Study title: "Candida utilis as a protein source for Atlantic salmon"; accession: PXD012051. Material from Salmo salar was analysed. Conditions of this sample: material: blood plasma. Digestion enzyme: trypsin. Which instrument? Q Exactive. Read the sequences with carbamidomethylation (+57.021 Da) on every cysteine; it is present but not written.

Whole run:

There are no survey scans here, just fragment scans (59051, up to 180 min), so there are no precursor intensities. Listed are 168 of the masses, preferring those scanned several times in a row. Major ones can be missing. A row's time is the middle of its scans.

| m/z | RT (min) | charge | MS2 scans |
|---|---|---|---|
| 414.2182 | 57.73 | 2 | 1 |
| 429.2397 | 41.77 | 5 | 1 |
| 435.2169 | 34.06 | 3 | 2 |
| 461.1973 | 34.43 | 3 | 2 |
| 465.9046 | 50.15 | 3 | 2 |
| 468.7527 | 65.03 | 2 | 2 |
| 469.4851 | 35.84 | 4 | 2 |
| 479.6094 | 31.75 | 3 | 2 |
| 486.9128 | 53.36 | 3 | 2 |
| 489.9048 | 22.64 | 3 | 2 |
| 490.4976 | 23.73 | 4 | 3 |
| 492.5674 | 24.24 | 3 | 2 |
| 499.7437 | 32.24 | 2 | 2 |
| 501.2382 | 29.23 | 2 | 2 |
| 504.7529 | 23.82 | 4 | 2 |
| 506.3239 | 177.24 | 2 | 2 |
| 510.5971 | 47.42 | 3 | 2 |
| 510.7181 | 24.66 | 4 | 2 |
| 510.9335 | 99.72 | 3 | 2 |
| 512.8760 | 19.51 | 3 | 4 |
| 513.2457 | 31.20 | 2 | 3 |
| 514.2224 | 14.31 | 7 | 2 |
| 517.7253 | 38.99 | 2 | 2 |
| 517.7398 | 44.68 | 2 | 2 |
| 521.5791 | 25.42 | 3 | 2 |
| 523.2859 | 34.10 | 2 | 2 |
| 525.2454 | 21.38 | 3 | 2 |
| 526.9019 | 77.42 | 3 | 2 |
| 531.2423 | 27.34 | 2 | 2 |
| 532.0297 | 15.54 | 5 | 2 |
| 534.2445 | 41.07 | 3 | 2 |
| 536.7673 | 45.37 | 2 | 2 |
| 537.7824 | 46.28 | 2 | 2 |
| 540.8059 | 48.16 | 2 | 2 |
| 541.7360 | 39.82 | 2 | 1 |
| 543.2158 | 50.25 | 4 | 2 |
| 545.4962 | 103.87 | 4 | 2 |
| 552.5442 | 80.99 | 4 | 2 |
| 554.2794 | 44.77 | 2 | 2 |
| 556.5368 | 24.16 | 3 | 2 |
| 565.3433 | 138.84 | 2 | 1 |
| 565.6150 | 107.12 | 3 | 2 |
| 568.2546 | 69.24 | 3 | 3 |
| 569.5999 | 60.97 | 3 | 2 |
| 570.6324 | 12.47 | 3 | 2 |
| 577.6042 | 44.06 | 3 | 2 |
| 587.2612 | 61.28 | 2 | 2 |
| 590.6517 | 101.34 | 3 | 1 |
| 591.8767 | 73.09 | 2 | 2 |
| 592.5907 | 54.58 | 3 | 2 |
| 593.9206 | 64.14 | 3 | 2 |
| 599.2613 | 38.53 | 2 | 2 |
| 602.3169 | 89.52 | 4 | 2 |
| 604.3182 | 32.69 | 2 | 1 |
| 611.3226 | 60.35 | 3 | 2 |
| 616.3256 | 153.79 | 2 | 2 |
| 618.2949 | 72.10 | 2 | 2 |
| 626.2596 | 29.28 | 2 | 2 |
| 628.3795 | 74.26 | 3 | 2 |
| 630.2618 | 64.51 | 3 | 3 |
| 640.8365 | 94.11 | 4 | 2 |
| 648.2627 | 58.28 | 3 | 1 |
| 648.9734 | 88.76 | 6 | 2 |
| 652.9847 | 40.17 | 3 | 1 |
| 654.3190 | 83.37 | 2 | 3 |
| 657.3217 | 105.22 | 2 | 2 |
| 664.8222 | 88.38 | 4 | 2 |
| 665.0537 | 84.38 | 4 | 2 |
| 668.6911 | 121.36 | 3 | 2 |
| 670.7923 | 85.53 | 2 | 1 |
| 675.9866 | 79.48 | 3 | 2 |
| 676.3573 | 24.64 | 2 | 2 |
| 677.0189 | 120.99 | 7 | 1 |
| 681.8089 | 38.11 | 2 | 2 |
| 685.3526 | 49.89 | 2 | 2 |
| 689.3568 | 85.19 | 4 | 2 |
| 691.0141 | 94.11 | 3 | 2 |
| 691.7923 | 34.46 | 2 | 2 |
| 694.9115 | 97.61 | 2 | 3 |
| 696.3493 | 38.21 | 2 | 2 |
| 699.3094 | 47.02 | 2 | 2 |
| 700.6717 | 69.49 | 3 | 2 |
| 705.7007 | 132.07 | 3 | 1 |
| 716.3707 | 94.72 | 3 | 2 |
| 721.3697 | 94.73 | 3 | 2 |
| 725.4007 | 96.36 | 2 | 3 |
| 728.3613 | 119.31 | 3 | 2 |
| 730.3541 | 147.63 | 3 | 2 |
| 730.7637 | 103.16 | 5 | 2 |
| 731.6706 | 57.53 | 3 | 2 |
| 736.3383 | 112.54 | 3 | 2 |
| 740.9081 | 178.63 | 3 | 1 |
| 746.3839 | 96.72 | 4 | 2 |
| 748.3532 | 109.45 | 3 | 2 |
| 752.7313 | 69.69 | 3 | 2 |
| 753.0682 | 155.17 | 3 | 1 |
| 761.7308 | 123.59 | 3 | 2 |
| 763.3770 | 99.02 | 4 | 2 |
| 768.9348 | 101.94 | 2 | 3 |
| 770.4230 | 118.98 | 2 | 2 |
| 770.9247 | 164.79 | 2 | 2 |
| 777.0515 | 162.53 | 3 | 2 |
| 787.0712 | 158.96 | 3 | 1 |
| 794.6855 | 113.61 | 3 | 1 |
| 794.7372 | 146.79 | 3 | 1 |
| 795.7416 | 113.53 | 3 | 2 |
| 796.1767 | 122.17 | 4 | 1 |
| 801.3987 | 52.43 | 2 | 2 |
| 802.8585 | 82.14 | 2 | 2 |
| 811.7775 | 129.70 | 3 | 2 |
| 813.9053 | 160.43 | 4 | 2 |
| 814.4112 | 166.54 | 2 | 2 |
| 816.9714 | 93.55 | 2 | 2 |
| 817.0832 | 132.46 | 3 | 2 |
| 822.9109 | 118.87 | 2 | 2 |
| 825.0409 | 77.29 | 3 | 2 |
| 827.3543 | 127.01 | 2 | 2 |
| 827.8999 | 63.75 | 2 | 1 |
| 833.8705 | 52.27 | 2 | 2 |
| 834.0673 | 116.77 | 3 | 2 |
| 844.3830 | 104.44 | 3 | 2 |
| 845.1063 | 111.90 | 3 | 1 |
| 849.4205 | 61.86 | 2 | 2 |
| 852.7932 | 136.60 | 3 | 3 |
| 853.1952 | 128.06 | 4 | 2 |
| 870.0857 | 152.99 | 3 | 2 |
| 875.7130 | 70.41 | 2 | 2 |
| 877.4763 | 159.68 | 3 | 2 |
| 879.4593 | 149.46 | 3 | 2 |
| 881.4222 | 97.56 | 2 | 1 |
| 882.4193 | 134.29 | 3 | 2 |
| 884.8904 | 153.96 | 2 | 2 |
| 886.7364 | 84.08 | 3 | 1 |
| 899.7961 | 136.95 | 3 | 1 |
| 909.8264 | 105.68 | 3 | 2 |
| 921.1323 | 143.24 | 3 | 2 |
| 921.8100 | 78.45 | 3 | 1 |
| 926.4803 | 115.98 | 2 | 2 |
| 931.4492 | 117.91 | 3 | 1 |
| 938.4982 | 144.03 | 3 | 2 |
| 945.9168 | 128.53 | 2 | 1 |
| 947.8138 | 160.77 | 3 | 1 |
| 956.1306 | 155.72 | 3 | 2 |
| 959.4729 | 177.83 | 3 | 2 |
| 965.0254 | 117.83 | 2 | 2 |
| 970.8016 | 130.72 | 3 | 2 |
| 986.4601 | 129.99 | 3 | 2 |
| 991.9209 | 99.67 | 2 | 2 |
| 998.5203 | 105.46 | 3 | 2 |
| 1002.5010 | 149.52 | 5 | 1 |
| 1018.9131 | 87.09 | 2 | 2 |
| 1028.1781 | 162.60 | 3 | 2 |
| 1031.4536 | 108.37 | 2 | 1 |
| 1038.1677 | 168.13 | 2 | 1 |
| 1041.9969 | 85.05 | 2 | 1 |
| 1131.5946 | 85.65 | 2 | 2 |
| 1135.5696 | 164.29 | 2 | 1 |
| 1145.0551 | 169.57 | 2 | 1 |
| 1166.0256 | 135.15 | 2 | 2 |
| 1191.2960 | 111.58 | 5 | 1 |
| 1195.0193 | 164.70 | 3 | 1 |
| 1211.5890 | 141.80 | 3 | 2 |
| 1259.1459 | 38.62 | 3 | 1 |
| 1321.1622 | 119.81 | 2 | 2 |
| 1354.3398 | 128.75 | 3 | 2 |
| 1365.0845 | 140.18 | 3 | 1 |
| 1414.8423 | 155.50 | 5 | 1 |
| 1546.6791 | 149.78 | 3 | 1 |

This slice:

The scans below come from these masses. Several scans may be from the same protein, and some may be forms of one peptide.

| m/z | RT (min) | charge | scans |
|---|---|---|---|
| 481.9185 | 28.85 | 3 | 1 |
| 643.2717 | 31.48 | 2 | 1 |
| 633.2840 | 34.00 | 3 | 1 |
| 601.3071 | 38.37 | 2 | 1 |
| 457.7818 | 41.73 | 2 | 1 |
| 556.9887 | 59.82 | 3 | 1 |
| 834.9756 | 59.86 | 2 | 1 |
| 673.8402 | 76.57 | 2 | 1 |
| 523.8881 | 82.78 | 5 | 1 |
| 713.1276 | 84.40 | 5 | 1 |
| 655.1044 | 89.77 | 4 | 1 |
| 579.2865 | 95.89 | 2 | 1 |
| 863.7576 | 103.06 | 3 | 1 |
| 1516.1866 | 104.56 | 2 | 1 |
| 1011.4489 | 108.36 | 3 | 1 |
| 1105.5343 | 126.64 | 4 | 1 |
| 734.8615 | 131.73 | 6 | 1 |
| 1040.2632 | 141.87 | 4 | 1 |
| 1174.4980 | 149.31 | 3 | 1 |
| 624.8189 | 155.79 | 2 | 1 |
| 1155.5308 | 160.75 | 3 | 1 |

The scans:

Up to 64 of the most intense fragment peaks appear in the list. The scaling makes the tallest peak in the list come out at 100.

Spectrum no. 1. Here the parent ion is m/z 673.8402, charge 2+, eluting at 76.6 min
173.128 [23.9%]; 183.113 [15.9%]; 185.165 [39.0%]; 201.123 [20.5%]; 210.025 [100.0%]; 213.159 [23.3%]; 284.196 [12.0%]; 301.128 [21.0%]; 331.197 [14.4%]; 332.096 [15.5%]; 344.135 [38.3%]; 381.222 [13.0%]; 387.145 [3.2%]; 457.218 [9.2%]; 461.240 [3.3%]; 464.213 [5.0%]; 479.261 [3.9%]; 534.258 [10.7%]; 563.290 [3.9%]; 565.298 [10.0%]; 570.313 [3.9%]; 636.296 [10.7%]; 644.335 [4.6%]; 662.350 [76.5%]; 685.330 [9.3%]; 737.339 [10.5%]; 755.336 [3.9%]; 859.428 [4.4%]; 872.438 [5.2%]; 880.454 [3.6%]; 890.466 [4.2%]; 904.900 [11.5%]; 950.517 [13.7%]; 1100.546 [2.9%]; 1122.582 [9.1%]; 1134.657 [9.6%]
What each peak is: y(5) = 565.298; y(6) +P = 662.350; y(8) +LD = 890.466; b(2) +(+43.01)-YH = 344.135; b(3) +I = 457.218; b(5) +LD = 685.330; y(6)-H2O = 644.335; y(10)-H2O = 1122.582; internal HILD = 479.261
Top hit: (+43.01)-YHILDPPSAYK
Certainty: probable
Protein: Complement factor H (cfhl5, A0ABM3CBB4)

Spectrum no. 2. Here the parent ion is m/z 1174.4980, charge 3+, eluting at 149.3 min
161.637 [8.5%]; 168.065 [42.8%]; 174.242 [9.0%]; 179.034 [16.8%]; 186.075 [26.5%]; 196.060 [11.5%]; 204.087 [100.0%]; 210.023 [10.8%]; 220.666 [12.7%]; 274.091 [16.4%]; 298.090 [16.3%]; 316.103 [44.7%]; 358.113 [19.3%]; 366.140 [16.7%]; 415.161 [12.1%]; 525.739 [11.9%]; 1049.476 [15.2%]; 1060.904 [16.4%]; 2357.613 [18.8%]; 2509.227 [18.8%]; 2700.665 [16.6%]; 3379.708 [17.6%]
What each peak is: no assignments
Top hit: no reliable match

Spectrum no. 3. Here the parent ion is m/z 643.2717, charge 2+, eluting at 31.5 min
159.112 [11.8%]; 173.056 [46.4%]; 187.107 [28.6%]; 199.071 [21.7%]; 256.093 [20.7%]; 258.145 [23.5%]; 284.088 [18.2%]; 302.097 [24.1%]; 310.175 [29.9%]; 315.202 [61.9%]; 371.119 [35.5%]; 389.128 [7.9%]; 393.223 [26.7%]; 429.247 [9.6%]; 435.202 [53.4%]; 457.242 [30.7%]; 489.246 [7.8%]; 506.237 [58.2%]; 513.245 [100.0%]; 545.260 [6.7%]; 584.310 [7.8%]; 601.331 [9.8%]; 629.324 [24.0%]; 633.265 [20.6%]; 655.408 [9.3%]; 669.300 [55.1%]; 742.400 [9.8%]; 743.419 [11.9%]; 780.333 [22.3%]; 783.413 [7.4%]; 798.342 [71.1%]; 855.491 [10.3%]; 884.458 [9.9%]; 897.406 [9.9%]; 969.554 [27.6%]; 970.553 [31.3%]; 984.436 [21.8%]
What each peak is: y(3) +CQK = 435.202; y(4) +A = 506.237; y(5) +Y = 669.300; y(6) +E = 798.342; y(7) +V = 897.406; y(8) +S = 984.436; b(2) +N(+0.98)G = 173.056; b(3) +E = 302.097; b(4) +S = 389.128; y(2)-NH3 = 258.145; y(6)-H2O = 780.333; b(3)-H2O = 284.088; b(4)-H2O = 371.119; internal SV-CO = 159.112; internal SV = 187.107
Top hit: N(+0.98)GESVEYACQK
Certainty: confident
Protein: Complement factor H (cfhl5, A0ABM3CBB4)

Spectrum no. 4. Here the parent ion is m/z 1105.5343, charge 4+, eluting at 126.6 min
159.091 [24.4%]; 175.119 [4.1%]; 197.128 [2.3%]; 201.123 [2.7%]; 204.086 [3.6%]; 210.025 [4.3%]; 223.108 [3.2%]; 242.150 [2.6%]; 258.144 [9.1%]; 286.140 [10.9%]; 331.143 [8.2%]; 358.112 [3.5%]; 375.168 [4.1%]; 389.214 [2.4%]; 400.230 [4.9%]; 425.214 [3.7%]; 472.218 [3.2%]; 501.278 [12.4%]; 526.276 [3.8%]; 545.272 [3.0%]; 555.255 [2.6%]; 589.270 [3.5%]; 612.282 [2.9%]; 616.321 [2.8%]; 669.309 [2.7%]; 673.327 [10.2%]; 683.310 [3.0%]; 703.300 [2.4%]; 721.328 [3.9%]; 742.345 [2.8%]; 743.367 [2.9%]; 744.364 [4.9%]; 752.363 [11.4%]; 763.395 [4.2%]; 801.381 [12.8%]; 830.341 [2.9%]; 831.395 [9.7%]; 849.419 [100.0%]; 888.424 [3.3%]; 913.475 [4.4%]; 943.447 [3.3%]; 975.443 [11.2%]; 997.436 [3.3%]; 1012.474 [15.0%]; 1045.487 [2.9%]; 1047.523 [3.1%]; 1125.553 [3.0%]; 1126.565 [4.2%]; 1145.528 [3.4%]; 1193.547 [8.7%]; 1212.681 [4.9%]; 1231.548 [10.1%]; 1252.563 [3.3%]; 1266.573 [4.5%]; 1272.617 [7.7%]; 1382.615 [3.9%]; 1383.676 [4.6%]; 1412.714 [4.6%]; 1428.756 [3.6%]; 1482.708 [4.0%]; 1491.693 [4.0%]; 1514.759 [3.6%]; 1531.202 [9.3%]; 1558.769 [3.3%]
What each peak is: y(3) +QNK = 389.214; y(4) +H = 526.276; y(6) +PE = 752.363; y(7) +P = 849.419; y(7)^2+ = 425.214; y(8) +Y = 1012.474; y(9) +L = 1125.553; y(10) +F = 1272.617; y(12) +IQ(+0.98) = 1514.759; y(25)^2+ = 1531.202; b(3) +DGI = 286.140; b(4) +W = 472.218; b(7) +TGL = 743.367; y(7)-H2O = 831.395; y(11)-H2O = 1383.676; b(5)-H2O = 555.255; b(6)-H2O = 612.282; a(3) = 258.144; internal TV = 201.123; internal QL = 242.150; internal ITC = 375.168; internal PPEHQ = 589.270; immonium W = 159.091
Top hit: DGIWTGLITCLKPCTVDEQLM(+15.99)NTQNIQ(+0.98)FLYPPEHQNK
Certainty: unlikely
Other contenders: DGIWTGLITCLKPCTVDEQLM(+15.99)N(+0.98)TQNIQFLYPPEHQNK (unlikely); DGIWTGLITCLKPCTVDEQLM(+15.99)NTQN(+0.98)IQFLYPPEHQNK (unlikely)
The peaks do not settle the modification site.
Protein: Complement factor H (cfhl5, A0ABM3CBB4), if the peptide is right

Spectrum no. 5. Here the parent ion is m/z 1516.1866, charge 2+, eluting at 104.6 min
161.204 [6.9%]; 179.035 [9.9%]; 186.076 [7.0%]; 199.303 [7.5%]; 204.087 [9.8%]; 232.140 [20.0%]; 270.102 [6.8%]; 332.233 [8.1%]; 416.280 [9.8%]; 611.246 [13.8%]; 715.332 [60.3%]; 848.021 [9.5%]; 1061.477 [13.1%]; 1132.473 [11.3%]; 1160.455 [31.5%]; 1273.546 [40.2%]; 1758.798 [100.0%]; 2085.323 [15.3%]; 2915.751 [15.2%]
What each peak is: y(2) +GR = 232.140; y(7) = 715.332; y(10) +SCV = 1061.477; y(16) = 1758.798; b(10) = 1160.455; b(11) +L = 1273.546
Top hit: TCMVSGWSNHLPICEVVSCVPEAADGR
Certainty: possible
Protein: Complement factor H (cfhl5, A0ABM3CBB4), if the peptide is right

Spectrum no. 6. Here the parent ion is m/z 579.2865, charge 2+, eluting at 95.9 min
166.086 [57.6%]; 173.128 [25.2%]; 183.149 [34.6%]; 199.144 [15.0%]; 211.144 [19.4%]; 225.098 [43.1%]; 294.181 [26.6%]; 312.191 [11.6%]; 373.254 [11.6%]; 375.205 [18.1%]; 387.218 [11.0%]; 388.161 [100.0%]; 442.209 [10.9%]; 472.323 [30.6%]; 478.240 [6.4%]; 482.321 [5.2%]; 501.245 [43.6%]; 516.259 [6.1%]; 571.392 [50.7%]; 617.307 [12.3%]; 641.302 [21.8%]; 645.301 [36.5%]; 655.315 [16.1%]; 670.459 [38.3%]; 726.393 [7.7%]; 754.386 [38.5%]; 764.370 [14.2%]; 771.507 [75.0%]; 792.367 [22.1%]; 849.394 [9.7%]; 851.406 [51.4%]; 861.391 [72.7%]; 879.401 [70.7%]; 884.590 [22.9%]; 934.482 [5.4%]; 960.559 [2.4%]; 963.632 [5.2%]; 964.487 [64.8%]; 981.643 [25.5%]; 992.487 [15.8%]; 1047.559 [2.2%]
What each peak is: no assignments
Top hit: none found
Seems to contain ions of: SHYIPGVPLTVVVVVR/3 at m/z 579.01, with b(2) = 225.098; y(3) = 373.254; b(3) = 388.161; y(4) = 472.323; b(4) = 501.245; y(5) = 571.392; b(6) = 655.315; y(6) = 670.459; b(7) = 754.386; y(7) = 771.507; y(8) = 884.590; y(9) = 981.643

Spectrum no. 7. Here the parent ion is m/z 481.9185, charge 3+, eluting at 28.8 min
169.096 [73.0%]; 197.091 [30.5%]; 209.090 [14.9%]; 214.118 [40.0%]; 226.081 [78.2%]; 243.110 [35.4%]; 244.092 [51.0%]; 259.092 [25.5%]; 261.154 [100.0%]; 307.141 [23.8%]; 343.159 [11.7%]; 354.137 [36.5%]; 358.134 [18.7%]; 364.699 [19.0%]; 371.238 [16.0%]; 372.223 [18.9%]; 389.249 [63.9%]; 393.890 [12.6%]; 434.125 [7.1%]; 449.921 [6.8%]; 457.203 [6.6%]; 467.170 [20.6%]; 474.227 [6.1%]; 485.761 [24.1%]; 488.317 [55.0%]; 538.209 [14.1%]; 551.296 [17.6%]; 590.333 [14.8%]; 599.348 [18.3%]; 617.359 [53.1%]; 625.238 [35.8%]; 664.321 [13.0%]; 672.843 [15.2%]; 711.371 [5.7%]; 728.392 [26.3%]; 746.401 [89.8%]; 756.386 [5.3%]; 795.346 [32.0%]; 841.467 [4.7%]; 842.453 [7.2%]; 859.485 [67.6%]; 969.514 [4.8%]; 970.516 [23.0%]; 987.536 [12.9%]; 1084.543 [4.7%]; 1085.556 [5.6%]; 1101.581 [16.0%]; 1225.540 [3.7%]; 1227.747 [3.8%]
What each peak is: y(2) +NK = 261.154; y(3) +K = 389.249; y(4) +V = 488.317; y(5) +E = 617.359; y(6) +E = 746.401; y(7) +L = 859.485; y(8) +Q = 987.536; y(9) +N = 1101.581; y(9)^2+ = 551.296; y(11)^2+ +NE = 672.843; b(2) +VN = 214.118; b(3) +E = 343.159; b(4) +N = 457.203; y(3)-H2O = 371.238; y(3)-NH3 = 372.223; y(5)-H2O = 599.348; y(6)-H2O = 728.392; y(6)-H2O^2+ = 364.699; y(7)-H2O = 841.467; y(7)-NH3 = 842.453; y(8)-NH3 = 970.516; y(8)-NH3^2+ = 485.761; y(11)-NH3^2+ = 664.321; b(2)-NH3 = 197.091; internal NE-H2O = 226.081; internal NQ = 243.110; internal NE = 244.092; internal EE = 259.092; internal NEN = 358.134
Top hit: VNENQLEEVKNK
Certainty: confident
Protein: a variant or close relative of Complement C1q-like protein 4 (C1QL4, B9EPU5)

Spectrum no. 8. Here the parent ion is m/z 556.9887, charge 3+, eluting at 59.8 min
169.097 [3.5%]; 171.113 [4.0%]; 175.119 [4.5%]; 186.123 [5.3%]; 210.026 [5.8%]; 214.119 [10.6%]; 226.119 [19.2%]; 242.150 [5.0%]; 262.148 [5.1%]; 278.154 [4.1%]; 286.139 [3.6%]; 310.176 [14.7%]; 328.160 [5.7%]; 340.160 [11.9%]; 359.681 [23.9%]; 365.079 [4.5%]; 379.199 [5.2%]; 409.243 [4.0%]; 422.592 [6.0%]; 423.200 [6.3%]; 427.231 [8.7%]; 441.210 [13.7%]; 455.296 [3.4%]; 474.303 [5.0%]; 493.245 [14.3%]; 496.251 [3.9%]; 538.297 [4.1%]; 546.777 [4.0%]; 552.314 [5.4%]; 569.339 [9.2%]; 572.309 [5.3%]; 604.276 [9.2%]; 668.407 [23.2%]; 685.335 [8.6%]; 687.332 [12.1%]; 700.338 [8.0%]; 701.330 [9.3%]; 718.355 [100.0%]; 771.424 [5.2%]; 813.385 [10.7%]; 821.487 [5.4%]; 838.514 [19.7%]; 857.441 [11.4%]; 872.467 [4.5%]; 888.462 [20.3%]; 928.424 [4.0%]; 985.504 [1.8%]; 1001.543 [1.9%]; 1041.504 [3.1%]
What each peak is: y(2) +MK = 278.154; y(3) +T = 379.199; y(4) +N = 493.245; y(6) +PQ = 718.355; y(6)^2+ = 359.681; y(8) +GI = 888.462; y(9) +I = 1001.543; b(4) = 455.296; b(5) +N = 569.339; b(6) +V = 668.407; b(8) +IG = 838.514; y(5)-NH3 = 604.276; y(6)-H2O = 700.338; y(6)-NH3 = 701.330; b(5)-NH3 = 552.314; b(8)-NH3 = 821.487; internal IG = 171.113; internal NV-CO = 186.123; internal NV = 214.119; internal PQ = 226.119; internal NVN = 328.160; internal PQN = 340.160; internal NVNV = 427.231; internal PQNT = 441.210
Top hit: IKNVNVIGIPQNTMK
Certainty: confident
Protein: Complement factor H (cfhl5, A0ABM3CBB4)

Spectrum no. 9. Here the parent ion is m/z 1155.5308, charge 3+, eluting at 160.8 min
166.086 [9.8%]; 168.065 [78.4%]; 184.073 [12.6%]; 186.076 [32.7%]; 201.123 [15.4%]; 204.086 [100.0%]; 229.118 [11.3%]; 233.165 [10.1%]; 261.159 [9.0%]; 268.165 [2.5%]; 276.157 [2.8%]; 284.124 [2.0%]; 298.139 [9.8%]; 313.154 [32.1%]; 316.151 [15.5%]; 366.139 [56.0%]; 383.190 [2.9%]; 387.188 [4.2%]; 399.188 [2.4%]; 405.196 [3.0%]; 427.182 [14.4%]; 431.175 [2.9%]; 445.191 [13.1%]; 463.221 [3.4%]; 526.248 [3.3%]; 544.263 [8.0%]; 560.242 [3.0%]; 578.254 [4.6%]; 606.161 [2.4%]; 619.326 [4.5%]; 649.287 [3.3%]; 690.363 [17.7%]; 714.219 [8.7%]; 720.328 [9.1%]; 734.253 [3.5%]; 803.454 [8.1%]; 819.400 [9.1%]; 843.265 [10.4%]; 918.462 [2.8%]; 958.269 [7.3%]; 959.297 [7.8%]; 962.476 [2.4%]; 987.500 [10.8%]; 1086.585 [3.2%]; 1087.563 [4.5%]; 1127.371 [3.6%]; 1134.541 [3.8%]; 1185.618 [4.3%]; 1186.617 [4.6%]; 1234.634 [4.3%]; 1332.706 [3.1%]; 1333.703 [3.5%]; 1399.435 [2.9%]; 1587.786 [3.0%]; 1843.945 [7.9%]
What each peak is: no assignments
Top hit: none found

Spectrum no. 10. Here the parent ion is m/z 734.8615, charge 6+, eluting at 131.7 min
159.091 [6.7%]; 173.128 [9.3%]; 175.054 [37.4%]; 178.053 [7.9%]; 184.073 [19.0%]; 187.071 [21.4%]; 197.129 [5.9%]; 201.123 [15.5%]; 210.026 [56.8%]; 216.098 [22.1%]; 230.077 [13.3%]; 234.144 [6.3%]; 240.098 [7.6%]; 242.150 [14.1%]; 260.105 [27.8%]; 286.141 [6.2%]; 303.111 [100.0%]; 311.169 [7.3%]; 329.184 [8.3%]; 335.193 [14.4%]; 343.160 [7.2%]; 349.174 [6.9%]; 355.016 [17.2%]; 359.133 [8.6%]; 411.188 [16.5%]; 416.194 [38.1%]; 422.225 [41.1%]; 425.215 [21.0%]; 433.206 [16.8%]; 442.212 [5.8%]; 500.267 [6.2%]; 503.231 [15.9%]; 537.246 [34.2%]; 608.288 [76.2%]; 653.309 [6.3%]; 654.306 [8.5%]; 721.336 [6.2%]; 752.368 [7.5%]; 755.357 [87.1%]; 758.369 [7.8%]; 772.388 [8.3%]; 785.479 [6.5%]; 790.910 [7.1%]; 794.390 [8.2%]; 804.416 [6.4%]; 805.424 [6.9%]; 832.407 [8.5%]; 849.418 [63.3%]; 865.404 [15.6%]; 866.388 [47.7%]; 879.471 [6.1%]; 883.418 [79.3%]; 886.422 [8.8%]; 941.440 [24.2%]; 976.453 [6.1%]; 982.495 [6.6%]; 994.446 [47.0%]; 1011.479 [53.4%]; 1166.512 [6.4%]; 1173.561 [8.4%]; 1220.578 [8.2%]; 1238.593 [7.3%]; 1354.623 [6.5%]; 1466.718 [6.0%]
What each peak is: y(6) = 752.368; y(7) +P = 849.418; y(7)^2+ = 425.215; y(30)^3+ = 1220.578; b(3) +DGI = 286.141; y(7)-NH3 = 832.407; y(13)-H2O^2+ = 805.424; immonium W = 159.091
Top hit: DGIWTGLITCLKPCTVDEQLMNTQNIQFLYPPEHQNK at M+2
Certainty: possible
Protein: Complement factor H (cfhl5, A0ABM3CBB4), if the peptide is right

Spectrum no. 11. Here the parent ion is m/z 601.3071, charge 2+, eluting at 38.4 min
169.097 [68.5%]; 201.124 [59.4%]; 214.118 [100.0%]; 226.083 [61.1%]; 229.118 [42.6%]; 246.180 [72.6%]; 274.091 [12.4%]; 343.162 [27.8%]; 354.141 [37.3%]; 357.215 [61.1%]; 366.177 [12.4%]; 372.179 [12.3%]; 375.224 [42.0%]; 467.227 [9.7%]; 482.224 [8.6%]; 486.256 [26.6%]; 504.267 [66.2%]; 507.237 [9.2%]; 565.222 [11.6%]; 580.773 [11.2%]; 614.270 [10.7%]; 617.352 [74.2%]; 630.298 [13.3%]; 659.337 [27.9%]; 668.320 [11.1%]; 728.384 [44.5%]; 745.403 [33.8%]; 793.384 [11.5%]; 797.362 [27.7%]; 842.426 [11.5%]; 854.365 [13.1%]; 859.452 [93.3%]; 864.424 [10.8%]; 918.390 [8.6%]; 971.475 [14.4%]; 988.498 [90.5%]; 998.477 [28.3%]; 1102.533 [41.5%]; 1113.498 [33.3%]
Against scan 7, the neutral mass is about 242.13 Da lighter. Shared peaks include that scan's b(2) and b(3). Moved by the same mass: scan 7's y(4) to 246.180 (y(2) here), y(5) to 375.224 (y(3) here), y(6) to 504.267 (y(4) here), y(7) to 617.352 (y(5) here), y(8) to 745.403 (y(6) here).
What each peak is: y(2) +VK = 246.180; y(3) +E = 375.224; y(4) +E = 504.267; y(5) +L = 617.352; y(6) +Q = 745.403; y(7) +N = 859.452; y(8) +E = 988.498; y(9) +N = 1102.533; b(2) +VN = 214.118; b(3) +E = 343.162; y(3)-H2O = 357.215; y(4)-H2O = 486.256; y(6)-NH3 = 728.384; y(7)-NH3 = 842.426; y(8)-NH3 = 971.475; internal EV-CO = 201.124; internal EV = 229.118; internal LEE = 372.179
Top hit: VNENQLEEVK
Certainty: confident
Protein: a variant or close relative of Complement C1q-like protein 4 (C1QL4, B9EPU5)

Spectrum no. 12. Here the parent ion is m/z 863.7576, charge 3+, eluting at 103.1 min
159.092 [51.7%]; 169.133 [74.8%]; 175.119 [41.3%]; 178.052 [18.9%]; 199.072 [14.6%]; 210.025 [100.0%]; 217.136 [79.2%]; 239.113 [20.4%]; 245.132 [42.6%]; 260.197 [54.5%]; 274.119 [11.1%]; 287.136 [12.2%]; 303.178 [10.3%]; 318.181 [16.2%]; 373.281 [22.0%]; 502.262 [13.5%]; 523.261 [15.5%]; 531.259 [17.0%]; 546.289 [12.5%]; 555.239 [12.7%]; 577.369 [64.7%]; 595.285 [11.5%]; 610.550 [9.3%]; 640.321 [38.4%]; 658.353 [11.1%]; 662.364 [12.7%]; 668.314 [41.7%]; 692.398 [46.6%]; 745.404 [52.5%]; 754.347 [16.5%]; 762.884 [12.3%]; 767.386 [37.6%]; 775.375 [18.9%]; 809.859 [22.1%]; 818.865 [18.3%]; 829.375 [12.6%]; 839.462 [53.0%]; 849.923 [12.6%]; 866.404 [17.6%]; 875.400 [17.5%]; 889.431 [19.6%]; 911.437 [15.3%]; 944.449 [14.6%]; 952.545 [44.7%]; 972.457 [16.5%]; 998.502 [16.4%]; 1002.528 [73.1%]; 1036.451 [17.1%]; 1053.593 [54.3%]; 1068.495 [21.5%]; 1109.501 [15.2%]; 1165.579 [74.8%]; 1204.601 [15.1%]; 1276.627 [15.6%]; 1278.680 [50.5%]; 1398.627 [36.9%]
What each peak is: y(2) +LK = 260.197; y(3) +L = 373.281; y(5) +GF = 577.369; y(6) +N(+0.98) = 692.398; y(7) +F = 839.462; y(8) +I = 952.545; y(9) +T = 1053.593; y(15)^2+ = 911.437; b(2) +LM = 245.132; b(5) +ANT = 531.259; b(6) +H = 668.314; b(7) +V = 767.386; b(9) +WD = 1068.495; b(12) +SEN = 1398.627; b(14)^2+ +HT = 818.865; b(15)^2+ +I = 875.400; b(14)-H2O^2+ = 809.859; b(15)-H2O^2+ = 866.404; a(2) = 217.136; a(6) = 640.321; internal TH = 239.113; internal ANT = 287.136; internal GFL = 318.181; immonium W = 159.092
Top hit: LMANTHVWDSENHTIFN(+0.98)GFLLK at M+1
Certainty: probable
Protein: Complement C1q-like protein 4 (C1QL4, B9EPU5)

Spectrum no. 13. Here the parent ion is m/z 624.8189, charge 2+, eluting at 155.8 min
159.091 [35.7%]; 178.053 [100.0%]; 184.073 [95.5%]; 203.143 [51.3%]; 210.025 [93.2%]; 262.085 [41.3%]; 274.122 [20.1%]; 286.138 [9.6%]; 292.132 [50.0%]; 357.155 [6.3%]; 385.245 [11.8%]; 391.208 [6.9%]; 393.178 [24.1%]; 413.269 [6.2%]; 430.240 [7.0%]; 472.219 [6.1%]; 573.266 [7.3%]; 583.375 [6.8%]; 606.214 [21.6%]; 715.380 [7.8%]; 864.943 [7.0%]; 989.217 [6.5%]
What each peak is: y(2) +CL = 292.132; y(3) +T = 393.178; b(3) +DGI = 286.138; b(4) +W = 472.219; b(5) +T = 573.266; y(2)-H2O = 274.122; internal TGLI = 385.245; immonium W = 159.091
Top hit: DGIWTGLITCL
Certainty: confident
Protein: Complement factor H (cfhl5, A0ABM3CBB4)

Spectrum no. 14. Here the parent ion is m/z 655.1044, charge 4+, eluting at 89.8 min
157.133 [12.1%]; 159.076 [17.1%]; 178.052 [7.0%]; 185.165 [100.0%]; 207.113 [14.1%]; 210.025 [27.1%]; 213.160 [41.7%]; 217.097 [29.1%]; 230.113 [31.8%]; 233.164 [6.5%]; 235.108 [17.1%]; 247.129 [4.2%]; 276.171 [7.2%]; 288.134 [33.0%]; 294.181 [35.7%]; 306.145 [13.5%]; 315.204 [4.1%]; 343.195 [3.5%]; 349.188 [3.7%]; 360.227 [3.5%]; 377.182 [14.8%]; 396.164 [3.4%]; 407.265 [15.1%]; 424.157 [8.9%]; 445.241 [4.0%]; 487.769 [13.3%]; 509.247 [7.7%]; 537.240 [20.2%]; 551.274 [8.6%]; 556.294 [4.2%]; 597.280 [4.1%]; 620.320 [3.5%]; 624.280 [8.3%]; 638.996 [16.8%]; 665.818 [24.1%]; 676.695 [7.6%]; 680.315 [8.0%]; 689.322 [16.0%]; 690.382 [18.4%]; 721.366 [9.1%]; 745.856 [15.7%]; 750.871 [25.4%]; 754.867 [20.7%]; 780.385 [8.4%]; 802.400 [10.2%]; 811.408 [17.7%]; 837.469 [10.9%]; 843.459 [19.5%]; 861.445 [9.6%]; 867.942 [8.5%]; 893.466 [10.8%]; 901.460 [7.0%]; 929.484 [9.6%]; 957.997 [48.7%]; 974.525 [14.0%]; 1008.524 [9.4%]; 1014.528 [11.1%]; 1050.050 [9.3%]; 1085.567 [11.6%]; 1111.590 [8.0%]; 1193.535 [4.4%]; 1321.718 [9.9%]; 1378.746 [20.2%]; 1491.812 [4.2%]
What each peak is: y(2) +FK = 294.181; y(3) +I = 407.265; y(7) = 837.469; y(8) +H = 974.525; y(8)^2+ = 487.769; y(9) +H = 1111.590; y(9)^2+ = 556.294; y(11) +PI = 1321.718; y(12) +G = 1378.746; y(13) +I = 1491.812; y(15)^2+ +GH = 843.459; y(17)^2+ +GN(+0.98) = 929.484; y(18)^2+ +G = 957.997; y(18)^3+ = 638.996; y(19)^2+ +L = 1014.528; y(19)^3+ = 676.695; y(20)^2+ +A = 1050.050; y(21)^2+ +A = 1085.567; b(2) +VI = 213.160; b(3) +F = 360.227; y(2)-H2O = 276.171; a(2) = 185.165; internal SA = 159.076; internal FS-CO = 207.113; internal FS-H2O = 217.097; internal SAA = 230.113; internal FS = 235.108; internal FSA-H2O = 288.134; internal FSA = 306.145; internal SAAL = 343.195; internal FSAA = 377.182
Top hit: VIFSAALGGN(+0.98)GHIGPIHHDTTLIFK at M+1
Certainty: probable
Protein: Complement C1q-like protein 4 (C1QL4, B9EPU5)

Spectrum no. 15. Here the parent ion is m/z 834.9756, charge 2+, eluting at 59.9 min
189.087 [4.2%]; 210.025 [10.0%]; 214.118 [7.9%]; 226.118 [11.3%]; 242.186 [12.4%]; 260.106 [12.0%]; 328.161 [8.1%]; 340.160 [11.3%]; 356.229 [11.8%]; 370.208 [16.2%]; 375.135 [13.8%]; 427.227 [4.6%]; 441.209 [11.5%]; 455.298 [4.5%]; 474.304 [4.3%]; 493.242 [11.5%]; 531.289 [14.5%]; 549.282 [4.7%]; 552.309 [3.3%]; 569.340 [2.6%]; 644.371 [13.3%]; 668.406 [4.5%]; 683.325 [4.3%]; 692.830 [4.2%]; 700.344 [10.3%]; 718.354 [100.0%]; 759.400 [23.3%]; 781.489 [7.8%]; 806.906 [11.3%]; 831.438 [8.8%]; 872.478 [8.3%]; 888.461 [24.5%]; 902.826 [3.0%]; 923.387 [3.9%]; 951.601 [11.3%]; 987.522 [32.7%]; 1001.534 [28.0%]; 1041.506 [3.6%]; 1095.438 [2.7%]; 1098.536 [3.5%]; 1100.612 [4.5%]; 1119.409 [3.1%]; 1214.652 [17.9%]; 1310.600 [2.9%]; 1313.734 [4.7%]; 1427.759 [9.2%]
The same neutral mass as scan 8, at another charge and at about the same time. The peaks in common include scan 8's b(4), b(5), b(6), y(4), y(6), y(8) and y(9).
What each peak is: y(4) = 493.242; y(6) +PQ = 718.354; y(7) +I = 831.438; y(8) +G = 888.461; y(9) +I = 1001.534; y(10) +V = 1100.612; y(11) +N = 1214.652; y(12) +V = 1313.734; y(13) +N = 1427.759; b(2) +IK = 242.186; b(3) +N = 356.229; b(4) +V = 455.298; b(5) +N = 569.340; b(6) +V = 668.406; b(7) +I = 781.489; b(9) +GI = 951.601; y(6)-H2O = 700.344; b(5)-NH3 = 552.309; internal NV = 214.118; internal PQ = 226.118; internal NVN = 328.161; internal PQN = 340.160; internal NVNV = 427.227; internal PQNT = 441.209
Top hit: IKNVNVIGIPQNTMK
Certainty: confident
Protein: Complement factor H (cfhl5, A0ABM3CBB4)

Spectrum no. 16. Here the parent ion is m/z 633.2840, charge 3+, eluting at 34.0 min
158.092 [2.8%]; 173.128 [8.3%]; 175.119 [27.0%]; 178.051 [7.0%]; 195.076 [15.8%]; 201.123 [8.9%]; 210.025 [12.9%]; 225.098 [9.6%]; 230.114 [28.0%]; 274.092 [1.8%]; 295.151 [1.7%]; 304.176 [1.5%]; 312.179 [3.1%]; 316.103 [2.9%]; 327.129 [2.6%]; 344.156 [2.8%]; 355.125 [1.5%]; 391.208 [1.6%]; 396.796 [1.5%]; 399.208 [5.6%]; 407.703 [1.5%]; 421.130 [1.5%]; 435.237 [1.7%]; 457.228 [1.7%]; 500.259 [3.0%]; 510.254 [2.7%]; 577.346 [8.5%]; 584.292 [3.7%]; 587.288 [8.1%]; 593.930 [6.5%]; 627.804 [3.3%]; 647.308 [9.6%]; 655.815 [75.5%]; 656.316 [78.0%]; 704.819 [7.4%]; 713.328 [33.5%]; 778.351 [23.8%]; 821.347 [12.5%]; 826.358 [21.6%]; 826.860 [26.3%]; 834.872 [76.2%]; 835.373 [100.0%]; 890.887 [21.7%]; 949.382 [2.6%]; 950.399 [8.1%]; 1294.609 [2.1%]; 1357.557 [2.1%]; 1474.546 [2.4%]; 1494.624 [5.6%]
What each peak is: no assignments
Top hit: no peptide assigned

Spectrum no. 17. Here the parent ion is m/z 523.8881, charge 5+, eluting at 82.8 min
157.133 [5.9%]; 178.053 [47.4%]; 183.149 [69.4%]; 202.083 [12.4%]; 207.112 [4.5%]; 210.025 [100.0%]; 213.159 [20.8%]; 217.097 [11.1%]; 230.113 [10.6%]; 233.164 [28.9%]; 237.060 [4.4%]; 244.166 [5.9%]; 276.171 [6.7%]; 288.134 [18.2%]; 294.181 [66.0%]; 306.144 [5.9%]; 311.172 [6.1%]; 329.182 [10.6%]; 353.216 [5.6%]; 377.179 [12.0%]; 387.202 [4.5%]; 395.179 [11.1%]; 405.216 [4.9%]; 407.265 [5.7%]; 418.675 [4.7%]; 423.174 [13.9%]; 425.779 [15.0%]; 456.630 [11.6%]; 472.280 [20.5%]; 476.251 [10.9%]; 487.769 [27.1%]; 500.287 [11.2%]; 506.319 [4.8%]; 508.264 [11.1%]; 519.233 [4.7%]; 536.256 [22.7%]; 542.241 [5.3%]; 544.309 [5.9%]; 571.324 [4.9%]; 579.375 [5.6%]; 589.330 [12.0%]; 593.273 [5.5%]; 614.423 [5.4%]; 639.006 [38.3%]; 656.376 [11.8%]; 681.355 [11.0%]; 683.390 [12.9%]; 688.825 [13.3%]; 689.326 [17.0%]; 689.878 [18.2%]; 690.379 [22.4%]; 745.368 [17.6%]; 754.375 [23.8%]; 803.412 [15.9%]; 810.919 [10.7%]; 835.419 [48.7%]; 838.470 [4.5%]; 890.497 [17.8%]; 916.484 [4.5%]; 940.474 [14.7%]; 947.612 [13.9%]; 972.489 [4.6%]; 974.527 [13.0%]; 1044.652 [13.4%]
What each peak is: y(2) +FK = 294.181; y(3) +I = 407.265; y(8) = 974.527; y(8)^2+ = 487.769; y(12)^2+ = 689.878; b(2) +VI = 213.159; b(6) = 589.330; y(2)-H2O = 276.171; y(6)-NH3^2+ = 353.216; y(12)-NH3^2+ = 681.355; b(5)-H2O = 500.287; b(6)-H2O = 571.324; y(12)^2+ M+1 = 690.379
Top hit: VIFSAALGGNGHIGPIHHDTTLIFK
Certainty: probable
Protein: Complement C1q-like protein 4 (C1QL4, B9EPU5)

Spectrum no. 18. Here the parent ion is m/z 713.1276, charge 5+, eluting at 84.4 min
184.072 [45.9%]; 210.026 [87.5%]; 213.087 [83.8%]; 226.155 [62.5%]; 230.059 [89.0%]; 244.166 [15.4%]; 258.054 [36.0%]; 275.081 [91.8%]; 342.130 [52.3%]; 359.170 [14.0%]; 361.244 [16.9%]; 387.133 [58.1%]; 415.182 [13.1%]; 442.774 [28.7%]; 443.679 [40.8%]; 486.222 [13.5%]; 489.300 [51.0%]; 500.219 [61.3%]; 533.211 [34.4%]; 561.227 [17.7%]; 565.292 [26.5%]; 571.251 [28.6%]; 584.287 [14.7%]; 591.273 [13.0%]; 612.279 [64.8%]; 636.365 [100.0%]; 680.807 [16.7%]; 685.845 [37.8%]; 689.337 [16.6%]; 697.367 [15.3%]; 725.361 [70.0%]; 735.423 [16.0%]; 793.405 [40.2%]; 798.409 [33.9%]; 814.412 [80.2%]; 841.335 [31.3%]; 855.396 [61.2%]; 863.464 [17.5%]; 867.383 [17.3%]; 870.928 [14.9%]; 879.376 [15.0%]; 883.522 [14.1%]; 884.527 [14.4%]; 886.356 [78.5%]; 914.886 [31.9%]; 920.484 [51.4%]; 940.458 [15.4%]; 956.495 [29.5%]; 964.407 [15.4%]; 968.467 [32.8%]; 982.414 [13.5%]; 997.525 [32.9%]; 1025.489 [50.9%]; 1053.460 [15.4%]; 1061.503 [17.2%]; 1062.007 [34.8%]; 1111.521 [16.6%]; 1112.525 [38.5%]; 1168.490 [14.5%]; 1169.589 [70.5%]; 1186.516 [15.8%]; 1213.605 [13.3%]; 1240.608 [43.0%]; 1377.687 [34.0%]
What each peak is: y(3) +TIK = 361.244; y(5) +GA = 489.300; y(6) +F = 636.365; y(7) +V = 735.423; y(9) +DF = 997.525; y(11) +GD = 1169.589; y(12) +A = 1240.608; y(13) +H = 1377.687; y(13)^2+ = 689.337; y(16)^2+ +YSI = 870.928; y(19)^2+ +N(+0.98)GH = 1025.489; y(21)^2+ +TA = 1111.521; b(2) +CN = 275.081; b(4) +PK = 500.219; b(7) +PCE = 886.356; b(7)^2+ = 443.679; b(2)-NH3 = 258.054; b(8)-NH3 = 982.414; internal PDE = 342.130; internal PCE = 387.133; internal PKPCE = 612.279; internal PKPCEL = 725.361
Top hit: CNPKPCELPDETAN(+0.98)GHYSIHAGDDFVFGATIK
Certainty: likely
Protein: Complement factor H (cfhl5, A0ABM3CBB4), if the peptide is right

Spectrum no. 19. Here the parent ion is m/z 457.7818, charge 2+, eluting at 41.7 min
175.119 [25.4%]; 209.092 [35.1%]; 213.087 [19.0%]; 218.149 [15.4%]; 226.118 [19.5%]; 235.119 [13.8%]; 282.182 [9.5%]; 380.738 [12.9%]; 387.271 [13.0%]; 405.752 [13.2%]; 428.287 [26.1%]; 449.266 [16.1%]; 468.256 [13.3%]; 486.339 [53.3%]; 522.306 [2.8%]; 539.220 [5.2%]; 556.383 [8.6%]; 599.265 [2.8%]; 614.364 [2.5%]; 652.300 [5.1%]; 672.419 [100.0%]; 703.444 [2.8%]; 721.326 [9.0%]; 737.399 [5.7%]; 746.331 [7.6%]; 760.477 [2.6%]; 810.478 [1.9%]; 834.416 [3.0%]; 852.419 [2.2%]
What each peak is: y(1) +R = 175.119; y(3) +VL = 387.271; y(4) +V = 486.339; y(5) +W = 672.419; b(2)-NH3 = 226.118; parent-NH3^2+ = 449.266
Top hit: NKWVVLR
Certainty: probable
Protein: Complement factor H (cfhl5, A0ABM3CBB4)

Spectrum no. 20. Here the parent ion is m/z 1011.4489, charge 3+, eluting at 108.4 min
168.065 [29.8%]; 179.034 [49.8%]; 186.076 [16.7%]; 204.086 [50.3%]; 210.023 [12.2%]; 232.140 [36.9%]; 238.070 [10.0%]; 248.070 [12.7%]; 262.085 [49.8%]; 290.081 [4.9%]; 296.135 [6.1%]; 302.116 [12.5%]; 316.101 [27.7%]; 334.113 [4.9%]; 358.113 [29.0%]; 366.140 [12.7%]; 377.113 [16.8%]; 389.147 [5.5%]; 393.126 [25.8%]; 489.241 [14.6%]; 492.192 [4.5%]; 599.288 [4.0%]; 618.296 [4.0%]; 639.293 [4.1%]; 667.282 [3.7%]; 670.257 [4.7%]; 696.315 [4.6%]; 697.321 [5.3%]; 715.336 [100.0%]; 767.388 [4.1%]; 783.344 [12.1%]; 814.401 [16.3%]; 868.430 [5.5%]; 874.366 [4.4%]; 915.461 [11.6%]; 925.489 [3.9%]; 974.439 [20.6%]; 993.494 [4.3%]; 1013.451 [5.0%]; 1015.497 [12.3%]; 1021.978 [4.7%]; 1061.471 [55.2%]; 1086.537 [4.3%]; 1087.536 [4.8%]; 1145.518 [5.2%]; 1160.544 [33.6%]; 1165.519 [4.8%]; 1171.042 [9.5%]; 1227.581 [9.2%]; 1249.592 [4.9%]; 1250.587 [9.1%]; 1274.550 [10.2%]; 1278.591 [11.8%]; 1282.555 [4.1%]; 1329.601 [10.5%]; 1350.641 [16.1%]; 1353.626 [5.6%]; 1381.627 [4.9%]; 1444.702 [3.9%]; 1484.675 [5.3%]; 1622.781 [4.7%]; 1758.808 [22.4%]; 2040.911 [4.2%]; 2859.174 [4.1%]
What each peak is: y(2) +GR = 232.140; y(5) +AAD = 489.241; y(6) +E = 618.296; y(7) +P = 715.336; y(8) +V = 814.401; y(9) +C = 974.439; y(10) +S = 1061.471; y(11) +V = 1160.544; y(16) = 1758.808; y(22)^2+ = 1227.581; b(2) +TC = 262.085; b(3) +M = 393.126; b(4) +V = 492.192; b(11) = 1274.550; b(13) +PI = 1484.675; y(7)-H2O = 697.321; b(18)-H2O = 2040.911; internal SC = 248.070; internal CE = 290.081; internal WSN(+0.98) = 389.147; internal PICEV = 599.288
Top hit: TCMVSGWSN(+0.98)HLPICEVVSCVPEAADGR
Certainty: probable
Protein: Complement factor H (cfhl5, A0ABM3CBB4)

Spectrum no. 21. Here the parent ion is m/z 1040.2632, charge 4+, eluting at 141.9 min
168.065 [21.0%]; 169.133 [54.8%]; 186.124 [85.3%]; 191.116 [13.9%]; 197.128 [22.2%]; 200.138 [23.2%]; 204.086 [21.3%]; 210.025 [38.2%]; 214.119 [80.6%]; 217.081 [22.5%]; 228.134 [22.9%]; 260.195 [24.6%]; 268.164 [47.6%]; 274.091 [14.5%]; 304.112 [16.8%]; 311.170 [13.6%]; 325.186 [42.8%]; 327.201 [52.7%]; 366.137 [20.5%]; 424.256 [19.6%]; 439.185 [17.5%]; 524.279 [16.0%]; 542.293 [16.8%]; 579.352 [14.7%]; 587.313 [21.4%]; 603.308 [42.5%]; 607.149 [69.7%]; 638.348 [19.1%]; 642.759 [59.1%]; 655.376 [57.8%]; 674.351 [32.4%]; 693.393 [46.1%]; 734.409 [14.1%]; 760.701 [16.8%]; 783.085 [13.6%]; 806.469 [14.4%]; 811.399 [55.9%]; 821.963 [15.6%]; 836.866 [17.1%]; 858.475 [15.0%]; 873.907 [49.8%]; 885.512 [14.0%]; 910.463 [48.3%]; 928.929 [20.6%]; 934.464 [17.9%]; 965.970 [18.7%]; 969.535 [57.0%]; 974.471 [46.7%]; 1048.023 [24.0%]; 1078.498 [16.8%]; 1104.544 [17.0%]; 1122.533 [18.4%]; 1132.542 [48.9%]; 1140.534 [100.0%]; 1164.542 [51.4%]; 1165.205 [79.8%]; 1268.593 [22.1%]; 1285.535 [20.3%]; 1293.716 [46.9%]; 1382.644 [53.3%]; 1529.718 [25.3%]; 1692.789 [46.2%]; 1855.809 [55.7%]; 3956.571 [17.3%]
What each peak is: y(6) = 603.308; y(7) +A = 674.351; y(8) +H = 811.399; y(9) +Y = 974.471; y(11) +FF = 1268.593; y(12) +N = 1382.644; y(13) +F = 1529.718; y(14) +Y = 1692.789; b(2) +NV = 214.119; b(3) +I = 327.201; b(5) +TN = 542.293; b(6) +I = 655.376; b(5)-H2O = 524.279; b(6)-NH3 = 638.348; a(2) = 186.124; internal VAG = 228.134; internal APV = 268.164; internal PVAG = 325.186; internal PVAGV = 424.256; internal PVAGVY = 587.313
Top hit: NVITNIGSAYNPSTGVFAAPVAGVYYFNFFYHAGGNEVK at M+2
Certainty: probable
Other contenders: NVITNIGSAYN(+0.98)PSTGVFAAPVAGVYYFNFFYHAGGNEVK at M+1 (unlikely)
The 1 Da shift has two readings: isotope or deamidation.
Protein: Complement C1q-like protein 4 (C1QL4, B9EPU5)

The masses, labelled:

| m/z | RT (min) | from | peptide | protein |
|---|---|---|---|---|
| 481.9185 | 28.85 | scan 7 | VNENQLEEVKNK | a variant or close relative of C1QL4 |
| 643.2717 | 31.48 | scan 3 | N(+0.98)GESVEYACQK | cfhl5 |
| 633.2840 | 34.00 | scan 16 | no label | - |
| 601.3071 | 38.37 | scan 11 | VNENQLEEVK | a variant or close relative of C1QL4 |
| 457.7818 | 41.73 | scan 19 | NKWVVLR | cfhl5 |
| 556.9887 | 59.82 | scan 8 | IKNVNVIGIPQNTMK | cfhl5 |
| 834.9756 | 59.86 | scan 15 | IKNVNVIGIPQNTMK | cfhl5 |
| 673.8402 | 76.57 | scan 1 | (+43.01)-YHILDPPSAYK | cfhl5 |
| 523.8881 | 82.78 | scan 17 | VIFSAALGGNGHIGPIHHDTTLIFK | C1QL4 |
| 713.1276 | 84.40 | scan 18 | CNPKPCELPDETAN(+0.98)GHYSIHAGDDFVFGATIK (uncertain) | cfhl5, if the peptide is right |
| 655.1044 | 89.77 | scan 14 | VIFSAALGGN(+0.98)GHIGPIHHDTTLIFK at M+1 | C1QL4 |
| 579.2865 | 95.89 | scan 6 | no label | - |
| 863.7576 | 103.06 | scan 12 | LMANTHVWDSENHTIFN(+0.98)GFLLK at M+1 | C1QL4 |
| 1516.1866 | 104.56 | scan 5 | TCMVSGWSNHLPICEVVSCVPEAADGR (uncertain) | cfhl5, if the peptide is right |
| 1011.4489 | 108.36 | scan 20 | TCMVSGWSN(+0.98)HLPICEVVSCVPEAADGR | cfhl5 |
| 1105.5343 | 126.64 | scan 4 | DGIWTGLITCLKPCTVDEQLM(+15.99)NTQNIQ(+0.98)FLYPPEHQNK (only a guess) | cfhl5, if the peptide is right |
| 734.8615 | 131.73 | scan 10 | DGIWTGLITCLKPCTVDEQLMNTQNIQFLYPPEHQNK at M+2 (only a guess) | cfhl5, if the peptide is right |
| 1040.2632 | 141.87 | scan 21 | NVITNIGSAYNPSTGVFAAPVAGVYYFNFFYHAGGNEVK at M+2 | C1QL4 |
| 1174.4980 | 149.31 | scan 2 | no label | - |
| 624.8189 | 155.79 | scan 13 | DGIWTGLITCL | cfhl5 |
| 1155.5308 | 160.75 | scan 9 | no label | - |

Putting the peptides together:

- Scans 1, 3, 8, 13, 15, 19 and 20: 6 peptides of Complement factor H (cfhl5, A0ABM3CBB4). These scans cover residues 88-94, 146-172, 234-248, 313-334 and 338-348 of its 415 residues. Scans 4, 5, 10 and 18 may belong here too.
- Scans 7, 11, 12, 14, 17 and 21: 5 peptides of Complement C1q-like protein 4 (C1QL4, B9EPU5) or of its close relatives.